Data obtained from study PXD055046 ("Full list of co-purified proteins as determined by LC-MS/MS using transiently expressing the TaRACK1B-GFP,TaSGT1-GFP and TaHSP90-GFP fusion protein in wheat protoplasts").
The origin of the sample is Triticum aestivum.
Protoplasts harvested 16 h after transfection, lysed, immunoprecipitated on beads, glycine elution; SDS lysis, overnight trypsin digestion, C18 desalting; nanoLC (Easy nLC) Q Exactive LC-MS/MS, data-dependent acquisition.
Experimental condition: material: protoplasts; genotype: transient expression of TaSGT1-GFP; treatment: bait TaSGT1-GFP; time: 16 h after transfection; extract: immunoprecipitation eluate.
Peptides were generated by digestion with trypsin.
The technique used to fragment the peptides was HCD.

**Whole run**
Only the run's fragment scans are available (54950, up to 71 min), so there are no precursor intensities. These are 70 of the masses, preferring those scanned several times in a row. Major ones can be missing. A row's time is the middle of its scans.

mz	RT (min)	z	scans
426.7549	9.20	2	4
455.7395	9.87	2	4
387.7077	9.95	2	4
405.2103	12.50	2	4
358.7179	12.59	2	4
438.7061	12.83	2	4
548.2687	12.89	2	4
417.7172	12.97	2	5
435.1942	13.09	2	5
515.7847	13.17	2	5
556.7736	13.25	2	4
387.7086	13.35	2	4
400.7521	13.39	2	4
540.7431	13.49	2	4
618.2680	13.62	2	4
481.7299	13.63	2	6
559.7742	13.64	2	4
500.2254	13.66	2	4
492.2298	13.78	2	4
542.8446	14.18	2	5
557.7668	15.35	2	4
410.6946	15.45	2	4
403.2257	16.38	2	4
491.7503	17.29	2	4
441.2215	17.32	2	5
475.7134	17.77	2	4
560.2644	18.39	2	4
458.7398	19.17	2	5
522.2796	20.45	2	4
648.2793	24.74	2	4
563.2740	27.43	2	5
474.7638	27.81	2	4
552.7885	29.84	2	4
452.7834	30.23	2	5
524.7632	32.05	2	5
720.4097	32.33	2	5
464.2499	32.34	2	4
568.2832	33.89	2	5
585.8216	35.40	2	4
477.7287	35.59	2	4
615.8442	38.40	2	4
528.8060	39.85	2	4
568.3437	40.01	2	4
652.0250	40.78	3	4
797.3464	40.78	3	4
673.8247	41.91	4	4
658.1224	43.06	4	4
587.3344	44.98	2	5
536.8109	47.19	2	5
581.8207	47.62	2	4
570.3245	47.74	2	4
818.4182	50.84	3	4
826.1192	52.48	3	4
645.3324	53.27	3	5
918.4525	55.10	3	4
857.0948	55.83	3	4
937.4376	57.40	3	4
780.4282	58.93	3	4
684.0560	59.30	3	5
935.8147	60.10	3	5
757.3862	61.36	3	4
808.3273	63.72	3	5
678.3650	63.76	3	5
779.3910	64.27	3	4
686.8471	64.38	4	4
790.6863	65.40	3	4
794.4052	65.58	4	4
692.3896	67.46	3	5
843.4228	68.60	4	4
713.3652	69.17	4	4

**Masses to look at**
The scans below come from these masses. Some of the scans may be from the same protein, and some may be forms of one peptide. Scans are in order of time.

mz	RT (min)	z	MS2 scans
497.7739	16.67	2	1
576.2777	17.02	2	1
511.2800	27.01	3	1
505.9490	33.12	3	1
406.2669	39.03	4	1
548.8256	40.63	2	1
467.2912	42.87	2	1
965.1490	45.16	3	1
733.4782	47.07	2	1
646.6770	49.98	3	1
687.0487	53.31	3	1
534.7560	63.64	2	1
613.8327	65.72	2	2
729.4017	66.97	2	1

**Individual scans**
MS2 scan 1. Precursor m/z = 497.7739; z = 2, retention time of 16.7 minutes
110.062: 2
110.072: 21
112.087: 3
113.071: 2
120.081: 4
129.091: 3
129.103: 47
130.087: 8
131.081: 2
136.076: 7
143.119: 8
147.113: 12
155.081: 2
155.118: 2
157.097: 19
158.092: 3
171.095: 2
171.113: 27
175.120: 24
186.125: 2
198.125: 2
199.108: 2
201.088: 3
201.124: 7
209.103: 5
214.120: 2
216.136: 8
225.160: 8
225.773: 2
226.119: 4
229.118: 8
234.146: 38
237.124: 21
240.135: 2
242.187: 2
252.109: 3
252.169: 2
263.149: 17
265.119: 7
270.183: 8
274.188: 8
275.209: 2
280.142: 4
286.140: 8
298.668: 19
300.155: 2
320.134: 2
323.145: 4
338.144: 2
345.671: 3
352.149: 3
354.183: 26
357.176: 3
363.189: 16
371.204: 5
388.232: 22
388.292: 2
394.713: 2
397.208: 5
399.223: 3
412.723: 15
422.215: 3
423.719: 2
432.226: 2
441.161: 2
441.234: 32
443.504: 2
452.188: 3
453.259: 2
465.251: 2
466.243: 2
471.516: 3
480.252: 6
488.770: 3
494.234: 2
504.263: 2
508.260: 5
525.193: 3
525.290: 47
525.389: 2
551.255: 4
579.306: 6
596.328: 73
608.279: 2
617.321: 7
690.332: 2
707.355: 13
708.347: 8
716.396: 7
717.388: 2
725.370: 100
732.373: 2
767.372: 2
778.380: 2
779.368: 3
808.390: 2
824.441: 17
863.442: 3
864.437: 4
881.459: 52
Best hit: LGVEAHNVR (secure, 99%)
Labelled peaks: {"175.120": "y1+", "274.188": "y2+", "388.232": "y3+", "525.290": "y4+", "263.149": "y4++", "596.328": "y5+", "298.668": "y5++", "725.370": "y6+", "363.189": "y6++", "824.441": "y7+", "412.723": "y7++", "881.459": "y8+", "441.234": "y8++", "171.113": "b2+", "270.183": "b3+", "399.223": "b4+", "158.092": "y1-NH3+", "371.204": "y3-NH3+", "508.260": "y4-NH3+", "579.306": "y5-NH3+", "707.355": "y6-H2O+", "708.347": "y6-NH3+", "354.183": "y6-H2O++", "864.437": "y8-NH3+", "432.226": "y8-H2O++", "252.169": "b3-H2O+", "143.119": "a2+", "242.187": "a3+", "488.770": "prec-H2O++", "129.103": "int. GV-CO", "157.097": "int. GV", "186.125": "int. NV-CO", "201.088": "int. EA", "201.124": "int. VE-CO", "209.103": "int. AH", "214.120": "int. NV", "229.118": "int. VE", "252.109": "int. HN", "286.140": "int. GVE", "300.155": "int. VEA", "320.134": "int. EAH-H2O", "323.145": "int. AHN", "338.144": "int. EAH", "357.176": "int. GVEA", "422.215": "int. AHNV", "452.188": "int. EAHN", "110.072": "H immonium", "112.087": "R-NH3 immonium"}

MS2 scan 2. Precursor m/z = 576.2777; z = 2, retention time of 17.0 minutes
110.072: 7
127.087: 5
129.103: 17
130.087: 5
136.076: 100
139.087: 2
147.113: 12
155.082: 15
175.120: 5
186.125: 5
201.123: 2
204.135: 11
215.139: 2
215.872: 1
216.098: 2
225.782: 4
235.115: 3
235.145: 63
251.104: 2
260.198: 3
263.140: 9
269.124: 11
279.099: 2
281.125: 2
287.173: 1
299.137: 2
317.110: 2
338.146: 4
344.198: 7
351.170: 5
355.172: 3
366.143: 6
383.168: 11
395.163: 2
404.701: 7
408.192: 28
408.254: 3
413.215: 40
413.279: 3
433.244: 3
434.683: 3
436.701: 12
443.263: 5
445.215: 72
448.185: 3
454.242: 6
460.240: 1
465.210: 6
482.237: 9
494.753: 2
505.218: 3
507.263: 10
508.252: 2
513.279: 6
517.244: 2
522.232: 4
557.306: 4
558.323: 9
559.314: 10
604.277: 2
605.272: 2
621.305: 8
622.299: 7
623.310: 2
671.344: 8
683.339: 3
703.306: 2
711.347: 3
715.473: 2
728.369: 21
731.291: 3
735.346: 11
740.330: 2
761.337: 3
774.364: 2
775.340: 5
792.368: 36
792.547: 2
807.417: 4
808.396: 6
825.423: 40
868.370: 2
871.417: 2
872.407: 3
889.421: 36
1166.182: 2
Best hit: VYPGNNVGM(ox)GK (secure, 99%)
Labelled peaks: {"147.113": "y1+", "204.135": "y2+", "351.170": "y3+", "408.192": "y4+", "507.263": "y5+", "621.305": "y6+", "735.346": "y7+", "792.368": "y8+", "889.421": "y9+", "445.215": "y9++", "263.140": "b2+", "129.103": "y1-H2O+", "130.087": "y1-NH3+", "186.125": "y2-H2O+", "287.173": "y3-CH4SO+", "443.263": "y5-CH4SO+", "557.306": "y6-CH4SO+", "604.277": "y6-NH3+", "671.344": "y7-CH4SO+", "728.369": "y8-CH4SO+", "775.340": "y8-NH3+", "825.423": "y9-CH4SO+", "413.215": "y9-CH4SO++", "436.701": "y9-NH3++", "235.145": "a2+", "127.087": "int. PG-CO", "155.082": "int. PG", "269.124": "int. PGN", "383.168": "int. PGNN", "482.237": "int. PGNNV", "136.076": "Y immonium"}

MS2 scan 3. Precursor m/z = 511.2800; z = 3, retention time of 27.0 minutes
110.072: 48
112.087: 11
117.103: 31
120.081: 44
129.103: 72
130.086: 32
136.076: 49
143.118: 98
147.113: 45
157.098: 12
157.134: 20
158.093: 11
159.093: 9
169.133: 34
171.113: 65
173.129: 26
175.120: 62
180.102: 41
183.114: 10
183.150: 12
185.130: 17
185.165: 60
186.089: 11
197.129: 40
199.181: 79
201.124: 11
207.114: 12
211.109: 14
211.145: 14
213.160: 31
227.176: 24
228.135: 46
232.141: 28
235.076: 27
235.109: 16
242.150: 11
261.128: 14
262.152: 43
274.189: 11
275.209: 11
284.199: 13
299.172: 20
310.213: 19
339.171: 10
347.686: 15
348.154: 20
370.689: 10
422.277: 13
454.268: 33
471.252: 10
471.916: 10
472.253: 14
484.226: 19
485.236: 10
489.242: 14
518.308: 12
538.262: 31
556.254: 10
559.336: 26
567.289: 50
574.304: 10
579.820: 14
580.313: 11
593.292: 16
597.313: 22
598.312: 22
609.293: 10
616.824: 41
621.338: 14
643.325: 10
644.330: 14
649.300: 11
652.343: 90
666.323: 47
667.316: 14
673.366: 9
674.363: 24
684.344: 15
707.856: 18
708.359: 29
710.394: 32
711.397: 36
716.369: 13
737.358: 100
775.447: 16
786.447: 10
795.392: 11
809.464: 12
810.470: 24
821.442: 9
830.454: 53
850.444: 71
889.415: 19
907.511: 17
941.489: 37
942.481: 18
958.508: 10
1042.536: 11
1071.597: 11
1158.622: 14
Best hit: ILM(ox)SLQGVDHFKK (secure, 99%)
Labelled peaks: {"147.113": "y1+", "275.209": "y2+", "422.277": "y3+", "559.336": "y4+", "674.363": "y5+", "830.454": "y7+", "958.508": "y8+", "1071.597": "y9+", "1158.622": "y10+", "579.820": "y10++", "227.176": "b2+", "129.103": "y1-H2O+", "130.086": "y1-NH3+", "941.489": "y8-NH3+", "644.330": "y11-H2O++", "310.213": "b3-CH4SO+", "199.181": "a2+", "110.072": "H immonium", "120.081": "F immonium"}

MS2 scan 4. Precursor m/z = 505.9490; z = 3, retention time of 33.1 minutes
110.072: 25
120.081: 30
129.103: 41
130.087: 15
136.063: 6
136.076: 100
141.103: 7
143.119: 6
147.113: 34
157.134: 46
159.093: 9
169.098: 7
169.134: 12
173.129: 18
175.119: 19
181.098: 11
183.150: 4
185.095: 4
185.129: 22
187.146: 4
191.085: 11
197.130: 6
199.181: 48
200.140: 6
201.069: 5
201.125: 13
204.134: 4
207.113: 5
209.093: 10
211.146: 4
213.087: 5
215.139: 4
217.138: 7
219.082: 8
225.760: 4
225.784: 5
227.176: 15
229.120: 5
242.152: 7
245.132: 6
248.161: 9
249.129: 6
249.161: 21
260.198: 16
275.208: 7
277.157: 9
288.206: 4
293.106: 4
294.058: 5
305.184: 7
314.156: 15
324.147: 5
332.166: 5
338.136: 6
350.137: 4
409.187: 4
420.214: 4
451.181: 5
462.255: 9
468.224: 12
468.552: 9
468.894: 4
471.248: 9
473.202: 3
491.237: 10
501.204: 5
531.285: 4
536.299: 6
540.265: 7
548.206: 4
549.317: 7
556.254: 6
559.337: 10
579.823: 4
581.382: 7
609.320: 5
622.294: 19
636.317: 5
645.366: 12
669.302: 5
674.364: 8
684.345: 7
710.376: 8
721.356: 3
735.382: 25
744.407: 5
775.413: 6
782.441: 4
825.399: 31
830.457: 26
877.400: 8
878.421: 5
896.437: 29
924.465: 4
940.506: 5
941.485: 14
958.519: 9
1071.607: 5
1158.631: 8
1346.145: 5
Against scan 3, this peptide measures about 15.99 Da lighter. Shared peaks include that scan's y2+, y4+, y5+, y7+, y8+, y9+, y10+ and y10++.
Best hit: ILMSLQGVDHFKK (secure, 99%)
Labelled peaks: {"147.113": "y1+", "275.208": "y2+", "559.337": "y4+", "674.364": "y5+", "830.457": "y7+", "958.519": "y8+", "1071.607": "y9+", "536.299": "y9++", "1158.631": "y10+", "579.823": "y10++", "227.176": "b2+", "129.103": "y1-H2O+", "130.087": "y1-NH3+", "940.506": "y8-H2O+", "941.485": "y8-NH3+", "471.248": "y8-NH3++", "199.181": "a2+", "314.156": "int. LMS-H2O", "332.166": "int. LMS", "409.187": "int. GVDH", "110.072": "H immonium", "120.081": "F immonium"}

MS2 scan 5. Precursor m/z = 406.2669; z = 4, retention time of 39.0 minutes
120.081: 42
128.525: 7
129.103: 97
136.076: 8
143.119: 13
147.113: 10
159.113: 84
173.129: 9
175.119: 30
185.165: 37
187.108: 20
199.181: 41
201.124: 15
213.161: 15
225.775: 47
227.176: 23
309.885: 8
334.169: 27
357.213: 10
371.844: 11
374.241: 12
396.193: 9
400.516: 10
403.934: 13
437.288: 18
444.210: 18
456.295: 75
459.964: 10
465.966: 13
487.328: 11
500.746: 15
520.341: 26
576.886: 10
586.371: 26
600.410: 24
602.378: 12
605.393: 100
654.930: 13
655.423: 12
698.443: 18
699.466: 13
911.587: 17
Best hit: LLSVGIKPVILTGRR (secure, 98%)
Labelled peaks: {"175.119": "y1+", "602.378": "y5+", "911.587": "y8+", "456.295": "y8++", "520.341": "y9++", "576.886": "y10++", "605.393": "y11++", "403.934": "y11+++", "654.930": "y12++", "698.443": "y13++", "465.966": "y13+++", "227.176": "b2+", "199.181": "a2+", "357.213": "int. LSVG"}

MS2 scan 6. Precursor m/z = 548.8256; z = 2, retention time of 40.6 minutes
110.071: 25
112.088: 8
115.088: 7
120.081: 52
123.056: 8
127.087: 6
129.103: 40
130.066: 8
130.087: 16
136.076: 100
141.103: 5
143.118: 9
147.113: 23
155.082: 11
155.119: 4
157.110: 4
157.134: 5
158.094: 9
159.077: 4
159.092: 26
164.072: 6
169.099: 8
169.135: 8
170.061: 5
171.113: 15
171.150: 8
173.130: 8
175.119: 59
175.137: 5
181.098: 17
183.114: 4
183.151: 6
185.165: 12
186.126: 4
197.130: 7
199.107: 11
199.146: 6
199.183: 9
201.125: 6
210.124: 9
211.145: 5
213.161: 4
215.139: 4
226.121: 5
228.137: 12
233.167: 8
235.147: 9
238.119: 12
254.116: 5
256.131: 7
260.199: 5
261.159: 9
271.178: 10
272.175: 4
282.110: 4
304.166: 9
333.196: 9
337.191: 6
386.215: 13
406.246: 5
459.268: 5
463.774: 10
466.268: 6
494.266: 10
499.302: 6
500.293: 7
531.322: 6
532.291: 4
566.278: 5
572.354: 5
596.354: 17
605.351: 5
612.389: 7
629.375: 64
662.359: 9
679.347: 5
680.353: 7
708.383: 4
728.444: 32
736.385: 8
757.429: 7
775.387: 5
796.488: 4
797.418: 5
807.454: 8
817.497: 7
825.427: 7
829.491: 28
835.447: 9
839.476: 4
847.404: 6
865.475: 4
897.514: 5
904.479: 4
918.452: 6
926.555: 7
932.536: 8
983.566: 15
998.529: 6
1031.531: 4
Best hit: IGPTVGLNIGR (secure, 99%)
Labelled peaks: {"175.119": "y1+", "459.268": "y4+", "572.354": "y5+", "629.375": "y6+", "728.444": "y7+", "829.491": "y8+", "463.774": "y9++", "983.566": "y10+", "171.113": "b2+", "157.110": "y1-H2O+", "158.094": "y1-NH3+", "406.246": "y8-H2O++", "143.118": "a2+", "238.119": "int. GPT-H2O", "256.131": "int. GPT", "112.088": "R-NH3 immonium"}

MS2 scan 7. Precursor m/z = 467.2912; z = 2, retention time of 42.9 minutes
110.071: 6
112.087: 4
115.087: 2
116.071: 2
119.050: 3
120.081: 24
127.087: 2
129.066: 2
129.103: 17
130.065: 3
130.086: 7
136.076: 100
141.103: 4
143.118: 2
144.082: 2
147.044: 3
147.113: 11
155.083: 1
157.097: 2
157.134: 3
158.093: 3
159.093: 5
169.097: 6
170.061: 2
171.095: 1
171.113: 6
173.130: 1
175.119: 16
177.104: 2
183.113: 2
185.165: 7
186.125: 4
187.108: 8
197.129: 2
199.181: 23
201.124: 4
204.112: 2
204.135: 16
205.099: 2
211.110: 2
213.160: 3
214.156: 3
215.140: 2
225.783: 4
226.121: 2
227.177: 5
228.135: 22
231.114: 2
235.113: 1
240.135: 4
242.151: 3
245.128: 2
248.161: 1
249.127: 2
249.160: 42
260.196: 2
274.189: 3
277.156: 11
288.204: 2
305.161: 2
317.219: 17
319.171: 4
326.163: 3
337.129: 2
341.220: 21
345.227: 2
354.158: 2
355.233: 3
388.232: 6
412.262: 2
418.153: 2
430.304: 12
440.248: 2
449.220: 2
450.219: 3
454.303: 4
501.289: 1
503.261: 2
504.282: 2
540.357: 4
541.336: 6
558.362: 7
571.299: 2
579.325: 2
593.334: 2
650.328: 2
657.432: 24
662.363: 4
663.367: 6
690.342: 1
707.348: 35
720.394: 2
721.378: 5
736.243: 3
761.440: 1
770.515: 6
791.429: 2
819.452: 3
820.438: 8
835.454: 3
Best hit: YLVQILGK (secure, 99%)
Labelled peaks: {"147.113": "y1+", "204.135": "y2+", "317.219": "y3+", "430.304": "y4+", "558.362": "y5+", "657.432": "y6+", "770.515": "y7+", "277.156": "b2+", "504.282": "b4+", "129.103": "y1-H2O+", "130.086": "y1-NH3+", "186.125": "y2-H2O+", "187.108": "y2-NH3+", "541.336": "y5-NH3+", "249.160": "a2+", "143.118": "int. LG-CO", "171.113": "int. LG", "185.165": "int. LV-CO", "199.181": "int. IL-CO", "213.160": "int. LV", "214.156": "int. QI-CO", "227.177": "int. IL", "228.135": "int. VQ", "242.151": "int. QI", "341.220": "int. LVQ", "355.233": "int. QIL", "454.303": "int. LVQI", "136.076": "Y immonium"}

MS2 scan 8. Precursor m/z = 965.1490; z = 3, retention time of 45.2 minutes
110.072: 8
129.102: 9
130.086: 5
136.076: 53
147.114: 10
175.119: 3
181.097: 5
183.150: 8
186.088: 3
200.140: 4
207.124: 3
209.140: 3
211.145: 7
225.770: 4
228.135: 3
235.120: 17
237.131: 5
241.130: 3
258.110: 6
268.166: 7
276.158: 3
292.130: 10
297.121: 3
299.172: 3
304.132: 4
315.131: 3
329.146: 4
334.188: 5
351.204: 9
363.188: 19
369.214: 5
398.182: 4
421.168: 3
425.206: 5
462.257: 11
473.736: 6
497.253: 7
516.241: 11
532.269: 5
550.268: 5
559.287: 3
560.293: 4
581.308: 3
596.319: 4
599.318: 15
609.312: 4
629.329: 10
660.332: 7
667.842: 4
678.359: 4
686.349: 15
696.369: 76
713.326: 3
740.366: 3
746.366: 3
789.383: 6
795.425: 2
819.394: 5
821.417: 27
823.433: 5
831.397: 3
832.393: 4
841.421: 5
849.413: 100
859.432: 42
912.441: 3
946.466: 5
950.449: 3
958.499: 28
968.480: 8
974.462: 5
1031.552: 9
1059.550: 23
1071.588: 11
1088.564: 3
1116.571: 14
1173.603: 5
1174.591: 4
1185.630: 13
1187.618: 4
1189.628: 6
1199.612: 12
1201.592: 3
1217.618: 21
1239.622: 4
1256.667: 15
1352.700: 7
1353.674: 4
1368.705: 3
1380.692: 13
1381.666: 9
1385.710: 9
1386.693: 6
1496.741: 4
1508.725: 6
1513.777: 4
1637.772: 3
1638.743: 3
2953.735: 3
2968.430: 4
Best hit: TREEIGYPLGTYQEANLVYPHVSEK (secure, 99%)
Labelled peaks: {"147.114": "y1+", "276.158": "y2+", "363.188": "y3+", "462.257": "y4+", "599.318": "y5+", "696.369": "y6+", "859.432": "y7+", "958.499": "y8+", "1071.588": "y9+", "1185.630": "y10+", "1256.667": "y11+", "1385.710": "y12+", "1513.777": "y13+", "516.241": "b4+", "629.329": "b5+", "686.349": "b6+", "849.413": "b7+", "425.206": "b7++", "946.466": "b8+", "473.736": "b8++", "1059.550": "b9+", "1116.571": "b10+", "1217.618": "b11+", "609.312": "b11++", "1380.692": "b12+", "1637.772": "b14+", "819.394": "b14++", "968.480": "b17++", "129.102": "y1-H2O+", "130.086": "y1-NH3+", "581.308": "y5-H2O+", "678.359": "y6-H2O+", "841.421": "y7-H2O+", "1496.741": "y13-NH3+", "241.130": "b2-NH3+", "831.397": "b7-H2O+", "832.393": "b7-NH3+", "1199.612": "b11-H2O+", "746.366": "b13-NH3++", "821.417": "a7+", "1031.552": "a9+", "1189.628": "a11+", "183.150": "int. PL-CO", "186.088": "int. AN", "200.140": "int. NL-CO", "207.124": "int. PH-CO", "211.145": "int. PL", "228.135": "int. NL", "235.120": "int. PH", "258.110": "int. QE", "268.166": "int. PLG", "292.130": "int. YQ", "297.121": "int. EAN-H2O", "299.172": "int. ANL", "315.131": "int. EAN", "329.146": "int. QEA", "334.188": "int. PHV", "369.214": "int. PLGT", "398.182": "int. YPH", "497.253": "int. VYPH", "660.332": "int. PLGTYQ", "110.072": "H immonium", "136.076": "Y immonium"}

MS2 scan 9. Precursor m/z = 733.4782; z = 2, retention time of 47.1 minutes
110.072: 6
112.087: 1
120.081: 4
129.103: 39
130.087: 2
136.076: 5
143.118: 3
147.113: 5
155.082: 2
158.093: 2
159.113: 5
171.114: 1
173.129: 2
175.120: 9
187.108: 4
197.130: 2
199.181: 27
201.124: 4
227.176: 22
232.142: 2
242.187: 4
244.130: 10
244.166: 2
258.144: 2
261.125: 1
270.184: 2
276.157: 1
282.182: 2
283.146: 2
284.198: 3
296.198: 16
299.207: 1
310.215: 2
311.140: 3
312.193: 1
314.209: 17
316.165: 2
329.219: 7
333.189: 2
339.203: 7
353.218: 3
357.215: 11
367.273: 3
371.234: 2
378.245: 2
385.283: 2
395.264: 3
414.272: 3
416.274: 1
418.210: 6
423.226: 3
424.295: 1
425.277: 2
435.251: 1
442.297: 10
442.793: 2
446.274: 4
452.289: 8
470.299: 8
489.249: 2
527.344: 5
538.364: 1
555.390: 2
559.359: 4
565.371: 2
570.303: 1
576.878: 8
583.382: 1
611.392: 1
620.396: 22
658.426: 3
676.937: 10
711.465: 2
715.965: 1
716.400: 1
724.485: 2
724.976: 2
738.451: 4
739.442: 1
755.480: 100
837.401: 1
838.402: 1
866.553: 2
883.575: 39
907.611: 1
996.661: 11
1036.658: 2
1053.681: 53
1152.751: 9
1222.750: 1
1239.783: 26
Compared with scan 5, the neutral mass is about 156.10 Da lighter. The peaks in common include that scan's b2+ and y1+. Moved by the same mass, divided by the ion's charge: scan 5's y5+ to 446.274 (y4+ here), y8+ to 755.480 (y7+ here), y8++ to 378.245 (y7++ here), y11++ to 527.344 (y10++ here), y12++ to 576.878 (y11++ here).
Best hit: LLSVGIKPVILTGR (secure, 99%)
Labelled peaks: {"175.120": "y1+", "232.142": "y2+", "333.189": "y3+", "446.274": "y4+", "559.359": "y5+", "658.426": "y6+", "755.480": "y7+", "378.245": "y7++", "883.575": "y8+", "996.661": "y9+", "1053.681": "y10+", "527.344": "y10++", "1152.751": "y11+", "576.878": "y11++", "1239.783": "y12+", "620.396": "y12++", "676.937": "y13++", "227.176": "b2+", "314.209": "b3+", "470.299": "b5+", "583.382": "b6+", "158.093": "y1-NH3+", "316.165": "y3-NH3+", "738.451": "y7-NH3+", "866.553": "y8-NH3+", "1036.658": "y10-NH3+", "1222.750": "y12-NH3+", "611.392": "y12-H2O++", "296.198": "b3-H2O+", "395.264": "b4-H2O+", "452.289": "b5-H2O+", "565.371": "b6-H2O+", "199.181": "a2+", "555.390": "a6+", "143.118": "int. GI-CO", "159.113": "int. SV-CO", "171.114": "int. GI", "173.129": "int. LS-CO", "187.108": "int. SV", "197.130": "int. PV", "201.124": "int. LS", "242.187": "int. IK", "244.130": "int. SVG", "270.184": "int. VGI", "299.207": "int. GIK", "310.215": "int. PVI", "357.215": "int. LSVG", "112.087": "R-NH3 immonium"}

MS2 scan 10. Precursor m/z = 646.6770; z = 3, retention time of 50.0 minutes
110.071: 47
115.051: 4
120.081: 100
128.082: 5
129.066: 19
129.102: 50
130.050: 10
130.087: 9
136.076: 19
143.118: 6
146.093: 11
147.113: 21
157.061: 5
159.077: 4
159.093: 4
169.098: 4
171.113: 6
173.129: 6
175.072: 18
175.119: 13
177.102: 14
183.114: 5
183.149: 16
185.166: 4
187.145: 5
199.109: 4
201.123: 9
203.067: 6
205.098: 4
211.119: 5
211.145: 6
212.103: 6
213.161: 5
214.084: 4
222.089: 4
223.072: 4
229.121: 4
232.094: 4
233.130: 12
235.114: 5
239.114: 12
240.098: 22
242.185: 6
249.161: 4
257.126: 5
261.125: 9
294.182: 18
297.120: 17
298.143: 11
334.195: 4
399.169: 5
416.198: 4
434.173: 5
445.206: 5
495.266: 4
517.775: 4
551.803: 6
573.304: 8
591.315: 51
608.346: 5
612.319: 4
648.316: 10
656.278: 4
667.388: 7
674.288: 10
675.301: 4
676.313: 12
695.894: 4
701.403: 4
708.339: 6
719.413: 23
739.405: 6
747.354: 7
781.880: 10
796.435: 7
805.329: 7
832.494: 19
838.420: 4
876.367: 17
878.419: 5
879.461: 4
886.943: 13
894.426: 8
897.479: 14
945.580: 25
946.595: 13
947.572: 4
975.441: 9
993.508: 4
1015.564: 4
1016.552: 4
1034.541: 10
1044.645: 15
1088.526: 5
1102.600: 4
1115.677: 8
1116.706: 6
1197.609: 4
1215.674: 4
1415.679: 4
Best hit: QQGFSGSMAVLLKPAEFK (secure, 99%)
Labelled peaks: {"147.113": "y1+", "294.182": "y2+", "591.315": "y5+", "719.413": "y6+", "832.494": "y7+", "945.580": "y8+", "1044.645": "y9+", "1115.677": "y10+", "667.388": "y12++", "695.894": "y13++", "739.405": "y14++", "257.126": "b2+", "129.102": "y1-H2O+", "130.087": "y1-NH3+", "573.304": "y5-H2O+", "701.403": "y6-H2O+", "239.114": "b2-H2O+", "240.098": "b2-NH3+", "297.120": "b3-NH3+", "674.288": "b7-H2O+", "805.329": "b8-H2O+", "876.367": "b9-H2O+", "975.441": "b10-H2O+", "1088.526": "b11-H2O+", "143.118": "int. AV-CO", "169.098": "int. PA", "171.113": "int. AV", "177.102": "int. GF-CO", "185.166": "int. VL-CO", "205.098": "int. GF", "213.161": "int. VL", "214.084": "int. SGS-H2O", "232.094": "int. SGS", "242.185": "int. LK", "298.143": "int. PAE", "445.206": "int. PAEF", "120.081": "F immonium"}
Apparently also in the isolation window: DSPYLTHPIFSMYHTEHELLR, 4+, precursor 647.32. Ions: y1+ 175.119, b2+ 203.067, y6+ 796.435, y7+ 897.479, y8+ 1034.541, y9+ 1197.609, y11+ 1415.679

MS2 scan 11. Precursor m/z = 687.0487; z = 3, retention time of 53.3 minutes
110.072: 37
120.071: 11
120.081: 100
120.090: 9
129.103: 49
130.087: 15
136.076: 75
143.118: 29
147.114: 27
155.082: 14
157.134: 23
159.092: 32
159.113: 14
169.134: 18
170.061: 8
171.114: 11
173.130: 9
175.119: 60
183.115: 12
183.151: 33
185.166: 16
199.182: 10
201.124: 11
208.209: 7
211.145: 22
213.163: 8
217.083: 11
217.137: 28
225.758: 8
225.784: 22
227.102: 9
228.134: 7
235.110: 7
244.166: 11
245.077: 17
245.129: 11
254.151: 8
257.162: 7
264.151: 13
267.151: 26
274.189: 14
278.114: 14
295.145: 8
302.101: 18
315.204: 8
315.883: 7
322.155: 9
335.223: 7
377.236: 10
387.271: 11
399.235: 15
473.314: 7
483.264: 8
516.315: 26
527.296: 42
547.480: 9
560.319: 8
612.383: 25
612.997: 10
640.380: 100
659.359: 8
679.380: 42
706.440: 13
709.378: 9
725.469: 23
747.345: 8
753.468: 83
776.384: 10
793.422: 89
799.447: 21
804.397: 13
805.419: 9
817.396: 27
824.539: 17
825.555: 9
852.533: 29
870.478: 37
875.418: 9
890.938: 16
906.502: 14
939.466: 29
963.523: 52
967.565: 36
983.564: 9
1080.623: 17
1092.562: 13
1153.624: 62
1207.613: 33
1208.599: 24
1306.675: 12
Best hit: RLEQLLVDEGINYEIVR (probable, 90%)
Labelled peaks: {"175.119": "y1+", "274.189": "y2+", "387.271": "y3+", "516.315": "y4+", "679.380": "y5+", "793.422": "y6+", "906.502": "y7+", "963.523": "y8+", "1092.562": "y9+", "1306.675": "y11+", "399.235": "b3+", "527.296": "b4+", "264.151": "b4++", "640.380": "b5+", "753.468": "b6+", "377.236": "b6++", "852.533": "b7+", "967.565": "b8+", "1153.624": "b10+", "257.162": "y2-NH3+", "612.383": "a5+", "725.469": "a6+", "824.539": "a7+", "143.118": "int. GI-CO", "171.114": "int. GI", "217.083": "int. DE-CO", "228.134": "int. IN", "245.077": "int. DE", "278.114": "int. NY", "302.101": "int. DEG", "136.076": "Y immonium"}

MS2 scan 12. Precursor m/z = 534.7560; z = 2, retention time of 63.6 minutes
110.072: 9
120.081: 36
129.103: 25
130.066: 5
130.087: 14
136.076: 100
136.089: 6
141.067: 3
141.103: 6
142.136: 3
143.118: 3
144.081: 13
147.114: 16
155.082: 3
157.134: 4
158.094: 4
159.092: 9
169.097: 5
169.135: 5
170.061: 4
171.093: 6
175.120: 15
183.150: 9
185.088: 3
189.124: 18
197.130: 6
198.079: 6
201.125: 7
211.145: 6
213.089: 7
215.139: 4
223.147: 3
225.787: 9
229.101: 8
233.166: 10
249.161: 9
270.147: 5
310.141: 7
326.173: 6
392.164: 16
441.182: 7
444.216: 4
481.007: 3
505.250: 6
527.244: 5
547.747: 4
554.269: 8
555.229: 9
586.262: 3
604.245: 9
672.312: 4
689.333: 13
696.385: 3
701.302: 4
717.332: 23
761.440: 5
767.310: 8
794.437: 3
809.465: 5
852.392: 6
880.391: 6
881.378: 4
Best hit: LPDPMYYIG (uncertain, 60%)
Labelled peaks: {"189.124": "y2+", "211.145": "b2+", "326.173": "b3+", "554.269": "b5+", "717.332": "b6+", "880.391": "b7+", "183.150": "a2+", "689.333": "a6+", "310.141": "int. PDP", "392.164": "int. PMY", "441.182": "int. PDPM", "555.229": "int. PMYY", "604.245": "int. PDPMY", "767.310": "int. PDPMYY", "136.076": "Y immonium"}

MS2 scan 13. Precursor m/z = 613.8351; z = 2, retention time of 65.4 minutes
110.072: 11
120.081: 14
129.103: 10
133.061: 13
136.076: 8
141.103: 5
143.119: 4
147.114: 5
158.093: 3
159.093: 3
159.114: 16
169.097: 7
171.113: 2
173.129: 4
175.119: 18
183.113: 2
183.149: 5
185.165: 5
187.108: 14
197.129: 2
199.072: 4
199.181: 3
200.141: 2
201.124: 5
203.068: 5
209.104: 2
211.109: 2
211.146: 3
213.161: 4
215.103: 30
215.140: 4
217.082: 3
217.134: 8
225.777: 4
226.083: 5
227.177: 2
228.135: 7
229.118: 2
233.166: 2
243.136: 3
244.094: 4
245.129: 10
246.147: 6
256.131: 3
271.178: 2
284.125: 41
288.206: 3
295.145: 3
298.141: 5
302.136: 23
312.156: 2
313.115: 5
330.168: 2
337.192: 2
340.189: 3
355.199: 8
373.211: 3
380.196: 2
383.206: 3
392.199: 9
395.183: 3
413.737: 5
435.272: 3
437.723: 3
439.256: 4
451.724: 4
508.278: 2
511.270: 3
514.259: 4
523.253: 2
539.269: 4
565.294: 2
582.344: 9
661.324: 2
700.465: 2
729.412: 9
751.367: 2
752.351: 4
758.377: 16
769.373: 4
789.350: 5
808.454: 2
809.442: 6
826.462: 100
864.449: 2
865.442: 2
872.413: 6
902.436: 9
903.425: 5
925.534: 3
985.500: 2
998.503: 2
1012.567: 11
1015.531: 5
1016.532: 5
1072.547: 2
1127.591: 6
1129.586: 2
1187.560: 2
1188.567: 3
Best hit: VDSVPFFFLR (secure, 99%)
Labelled peaks: {"175.119": "y1+", "288.206": "y2+", "435.272": "y3+", "582.344": "y4+", "729.412": "y5+", "826.462": "y6+", "413.737": "y6++", "925.534": "y7+", "1012.567": "y8+", "1127.591": "y9+", "215.103": "b2+", "302.136": "b3+", "158.093": "y1-NH3+", "271.178": "y2-NH3+", "809.442": "y6-NH3+", "284.125": "b3-H2O+", "187.108": "a2+", "197.129": "int. VP", "203.068": "int. DS", "217.134": "int. PF-CO", "245.129": "int. PF", "295.145": "int. FF", "392.199": "int. PFF", "539.269": "int. PFFF", "120.081": "F immonium"}
Apparently also in the isolation window: KGHSYSEIINESVIESVDSLNPFMHAR, 5+, precursor 612.71. Ions: y4+ 514.259, y5+ 661.324, y6+ 758.377, b8+ 902.436, b9+ 1015.531, y9+ 1072.547, y10+ 1187.560

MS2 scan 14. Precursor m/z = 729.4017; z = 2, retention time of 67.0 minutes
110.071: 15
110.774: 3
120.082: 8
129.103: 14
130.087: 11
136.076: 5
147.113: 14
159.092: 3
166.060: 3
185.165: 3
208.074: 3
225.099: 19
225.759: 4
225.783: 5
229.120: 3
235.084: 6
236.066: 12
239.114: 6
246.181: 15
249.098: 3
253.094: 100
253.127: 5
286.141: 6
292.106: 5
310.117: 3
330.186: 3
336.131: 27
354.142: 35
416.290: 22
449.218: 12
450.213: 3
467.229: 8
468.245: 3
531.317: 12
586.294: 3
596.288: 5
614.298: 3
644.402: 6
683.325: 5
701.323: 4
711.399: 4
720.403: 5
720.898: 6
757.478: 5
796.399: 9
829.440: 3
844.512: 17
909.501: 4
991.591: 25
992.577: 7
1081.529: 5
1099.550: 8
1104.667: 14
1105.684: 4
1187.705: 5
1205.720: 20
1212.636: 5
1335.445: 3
Best hit: DHTLFSLIDGLVK (favoured, 70%); DHTIFSLIDGLVK (outside chance, 30%)
Labelled peaks for the leading candidate: {"147.113": "y1+", "246.181": "y2+", "416.290": "y4+", "531.317": "y5+", "644.402": "y6+", "757.478": "y7+", "844.512": "y8+", "991.591": "y9+", "1104.667": "y10+", "1205.720": "y11+", "253.094": "b2+", "354.142": "b3+", "467.229": "b4+", "614.298": "b5+", "701.323": "b6+", "1099.550": "b10+", "1212.636": "b11+", "129.103": "y1-H2O+", "130.087": "y1-NH3+", "1187.705": "y11-H2O+", "235.084": "b2-H2O+", "336.131": "b3-H2O+", "449.218": "b4-H2O+", "596.288": "b5-H2O+", "683.325": "b6-H2O+", "796.399": "b7-H2O+", "909.501": "b8-H2O+", "1081.529": "b10-H2O+", "225.099": "a2+", "720.403": "prec-H2O++", "720.898": "prec-NH3++", "229.120": "int. ID", "239.114": "int. HT", "286.141": "int. IDG", "110.071": "H immonium", "120.082": "F immonium"}

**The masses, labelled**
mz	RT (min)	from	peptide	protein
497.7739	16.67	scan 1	LGVEAHNVR	Acid phosphatase (A0A3B6UC94)
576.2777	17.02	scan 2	VYPGNNVGM(ox)GK	Large ribosomal subunit protein bL27c (A0A9R1FP63)
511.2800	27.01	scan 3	ILM(ox)SLQGVDHFKK	glycine--tRNA ligase (A0A9R1MX31)
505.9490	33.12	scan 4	ILMSLQGVDHFKK	glycine--tRNA ligase (A0A9R1MX31)
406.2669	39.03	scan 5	LLSVGIKPVILTGRR	Acid phosphatase (A0A3B6UC94)
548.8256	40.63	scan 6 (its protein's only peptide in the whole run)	IGPTVGLNIGR	Uncharacterized protein (A0A3B5XUW9) (rests on one peptide)
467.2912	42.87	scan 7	YLVQILGK	glycine--tRNA ligase (A0A9R1MX31)
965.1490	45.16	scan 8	TREEIGYPLGTYQEANLVYPHVSEK	glycine--tRNA ligase (A0A9R1MX31)
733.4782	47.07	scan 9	LLSVGIKPVILTGR	Acid phosphatase (A0A3B6UC94)
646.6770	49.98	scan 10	QQGFSGSMAVLLKPAEFK	Acid phosphatase (A0A3B6UC94)
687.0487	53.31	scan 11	RLEQLLVDEGINYEIVR	glycine--tRNA ligase (A0A9R1MX31)
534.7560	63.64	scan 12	LPDPMYYIG (uncertain)	Acid phosphatase (A0A3B6UC94), if the peptide is right
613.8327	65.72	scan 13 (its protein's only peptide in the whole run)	VDSVPFFFLR	DUF1618 domain-containing protein (A0A3B6MZ87) (rests on one peptide)
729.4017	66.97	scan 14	DHTLFSLIDGLVK (I or L uncertain)	Large ribosomal subunit protein bL27c (A0A9R1FP63)

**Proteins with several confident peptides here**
- Scans 1, 5, 9 and 10: 4 peptides of Acid phosphatase (LOC123176733, A0A3B6UC94). These scans cover residues 74-82, 184-198 and 211-228 of its 280 residues. Scan 12 may belong here too.
- Scans 2 and 14: 2 peptides of Large ribosomal subunit protein bL27c (LOC123072054, A0A9R1FP63). These scans cover residues 94-117 of its 185 residues.
- Scans 3, 4, 7, 8 and 11: 4 peptides of glycine--tRNA ligase (CFC21_094979, A0A9R1MX31). These scans cover residues 240-252, 354-378, 415-422 and 916-932 of its 1073 residues.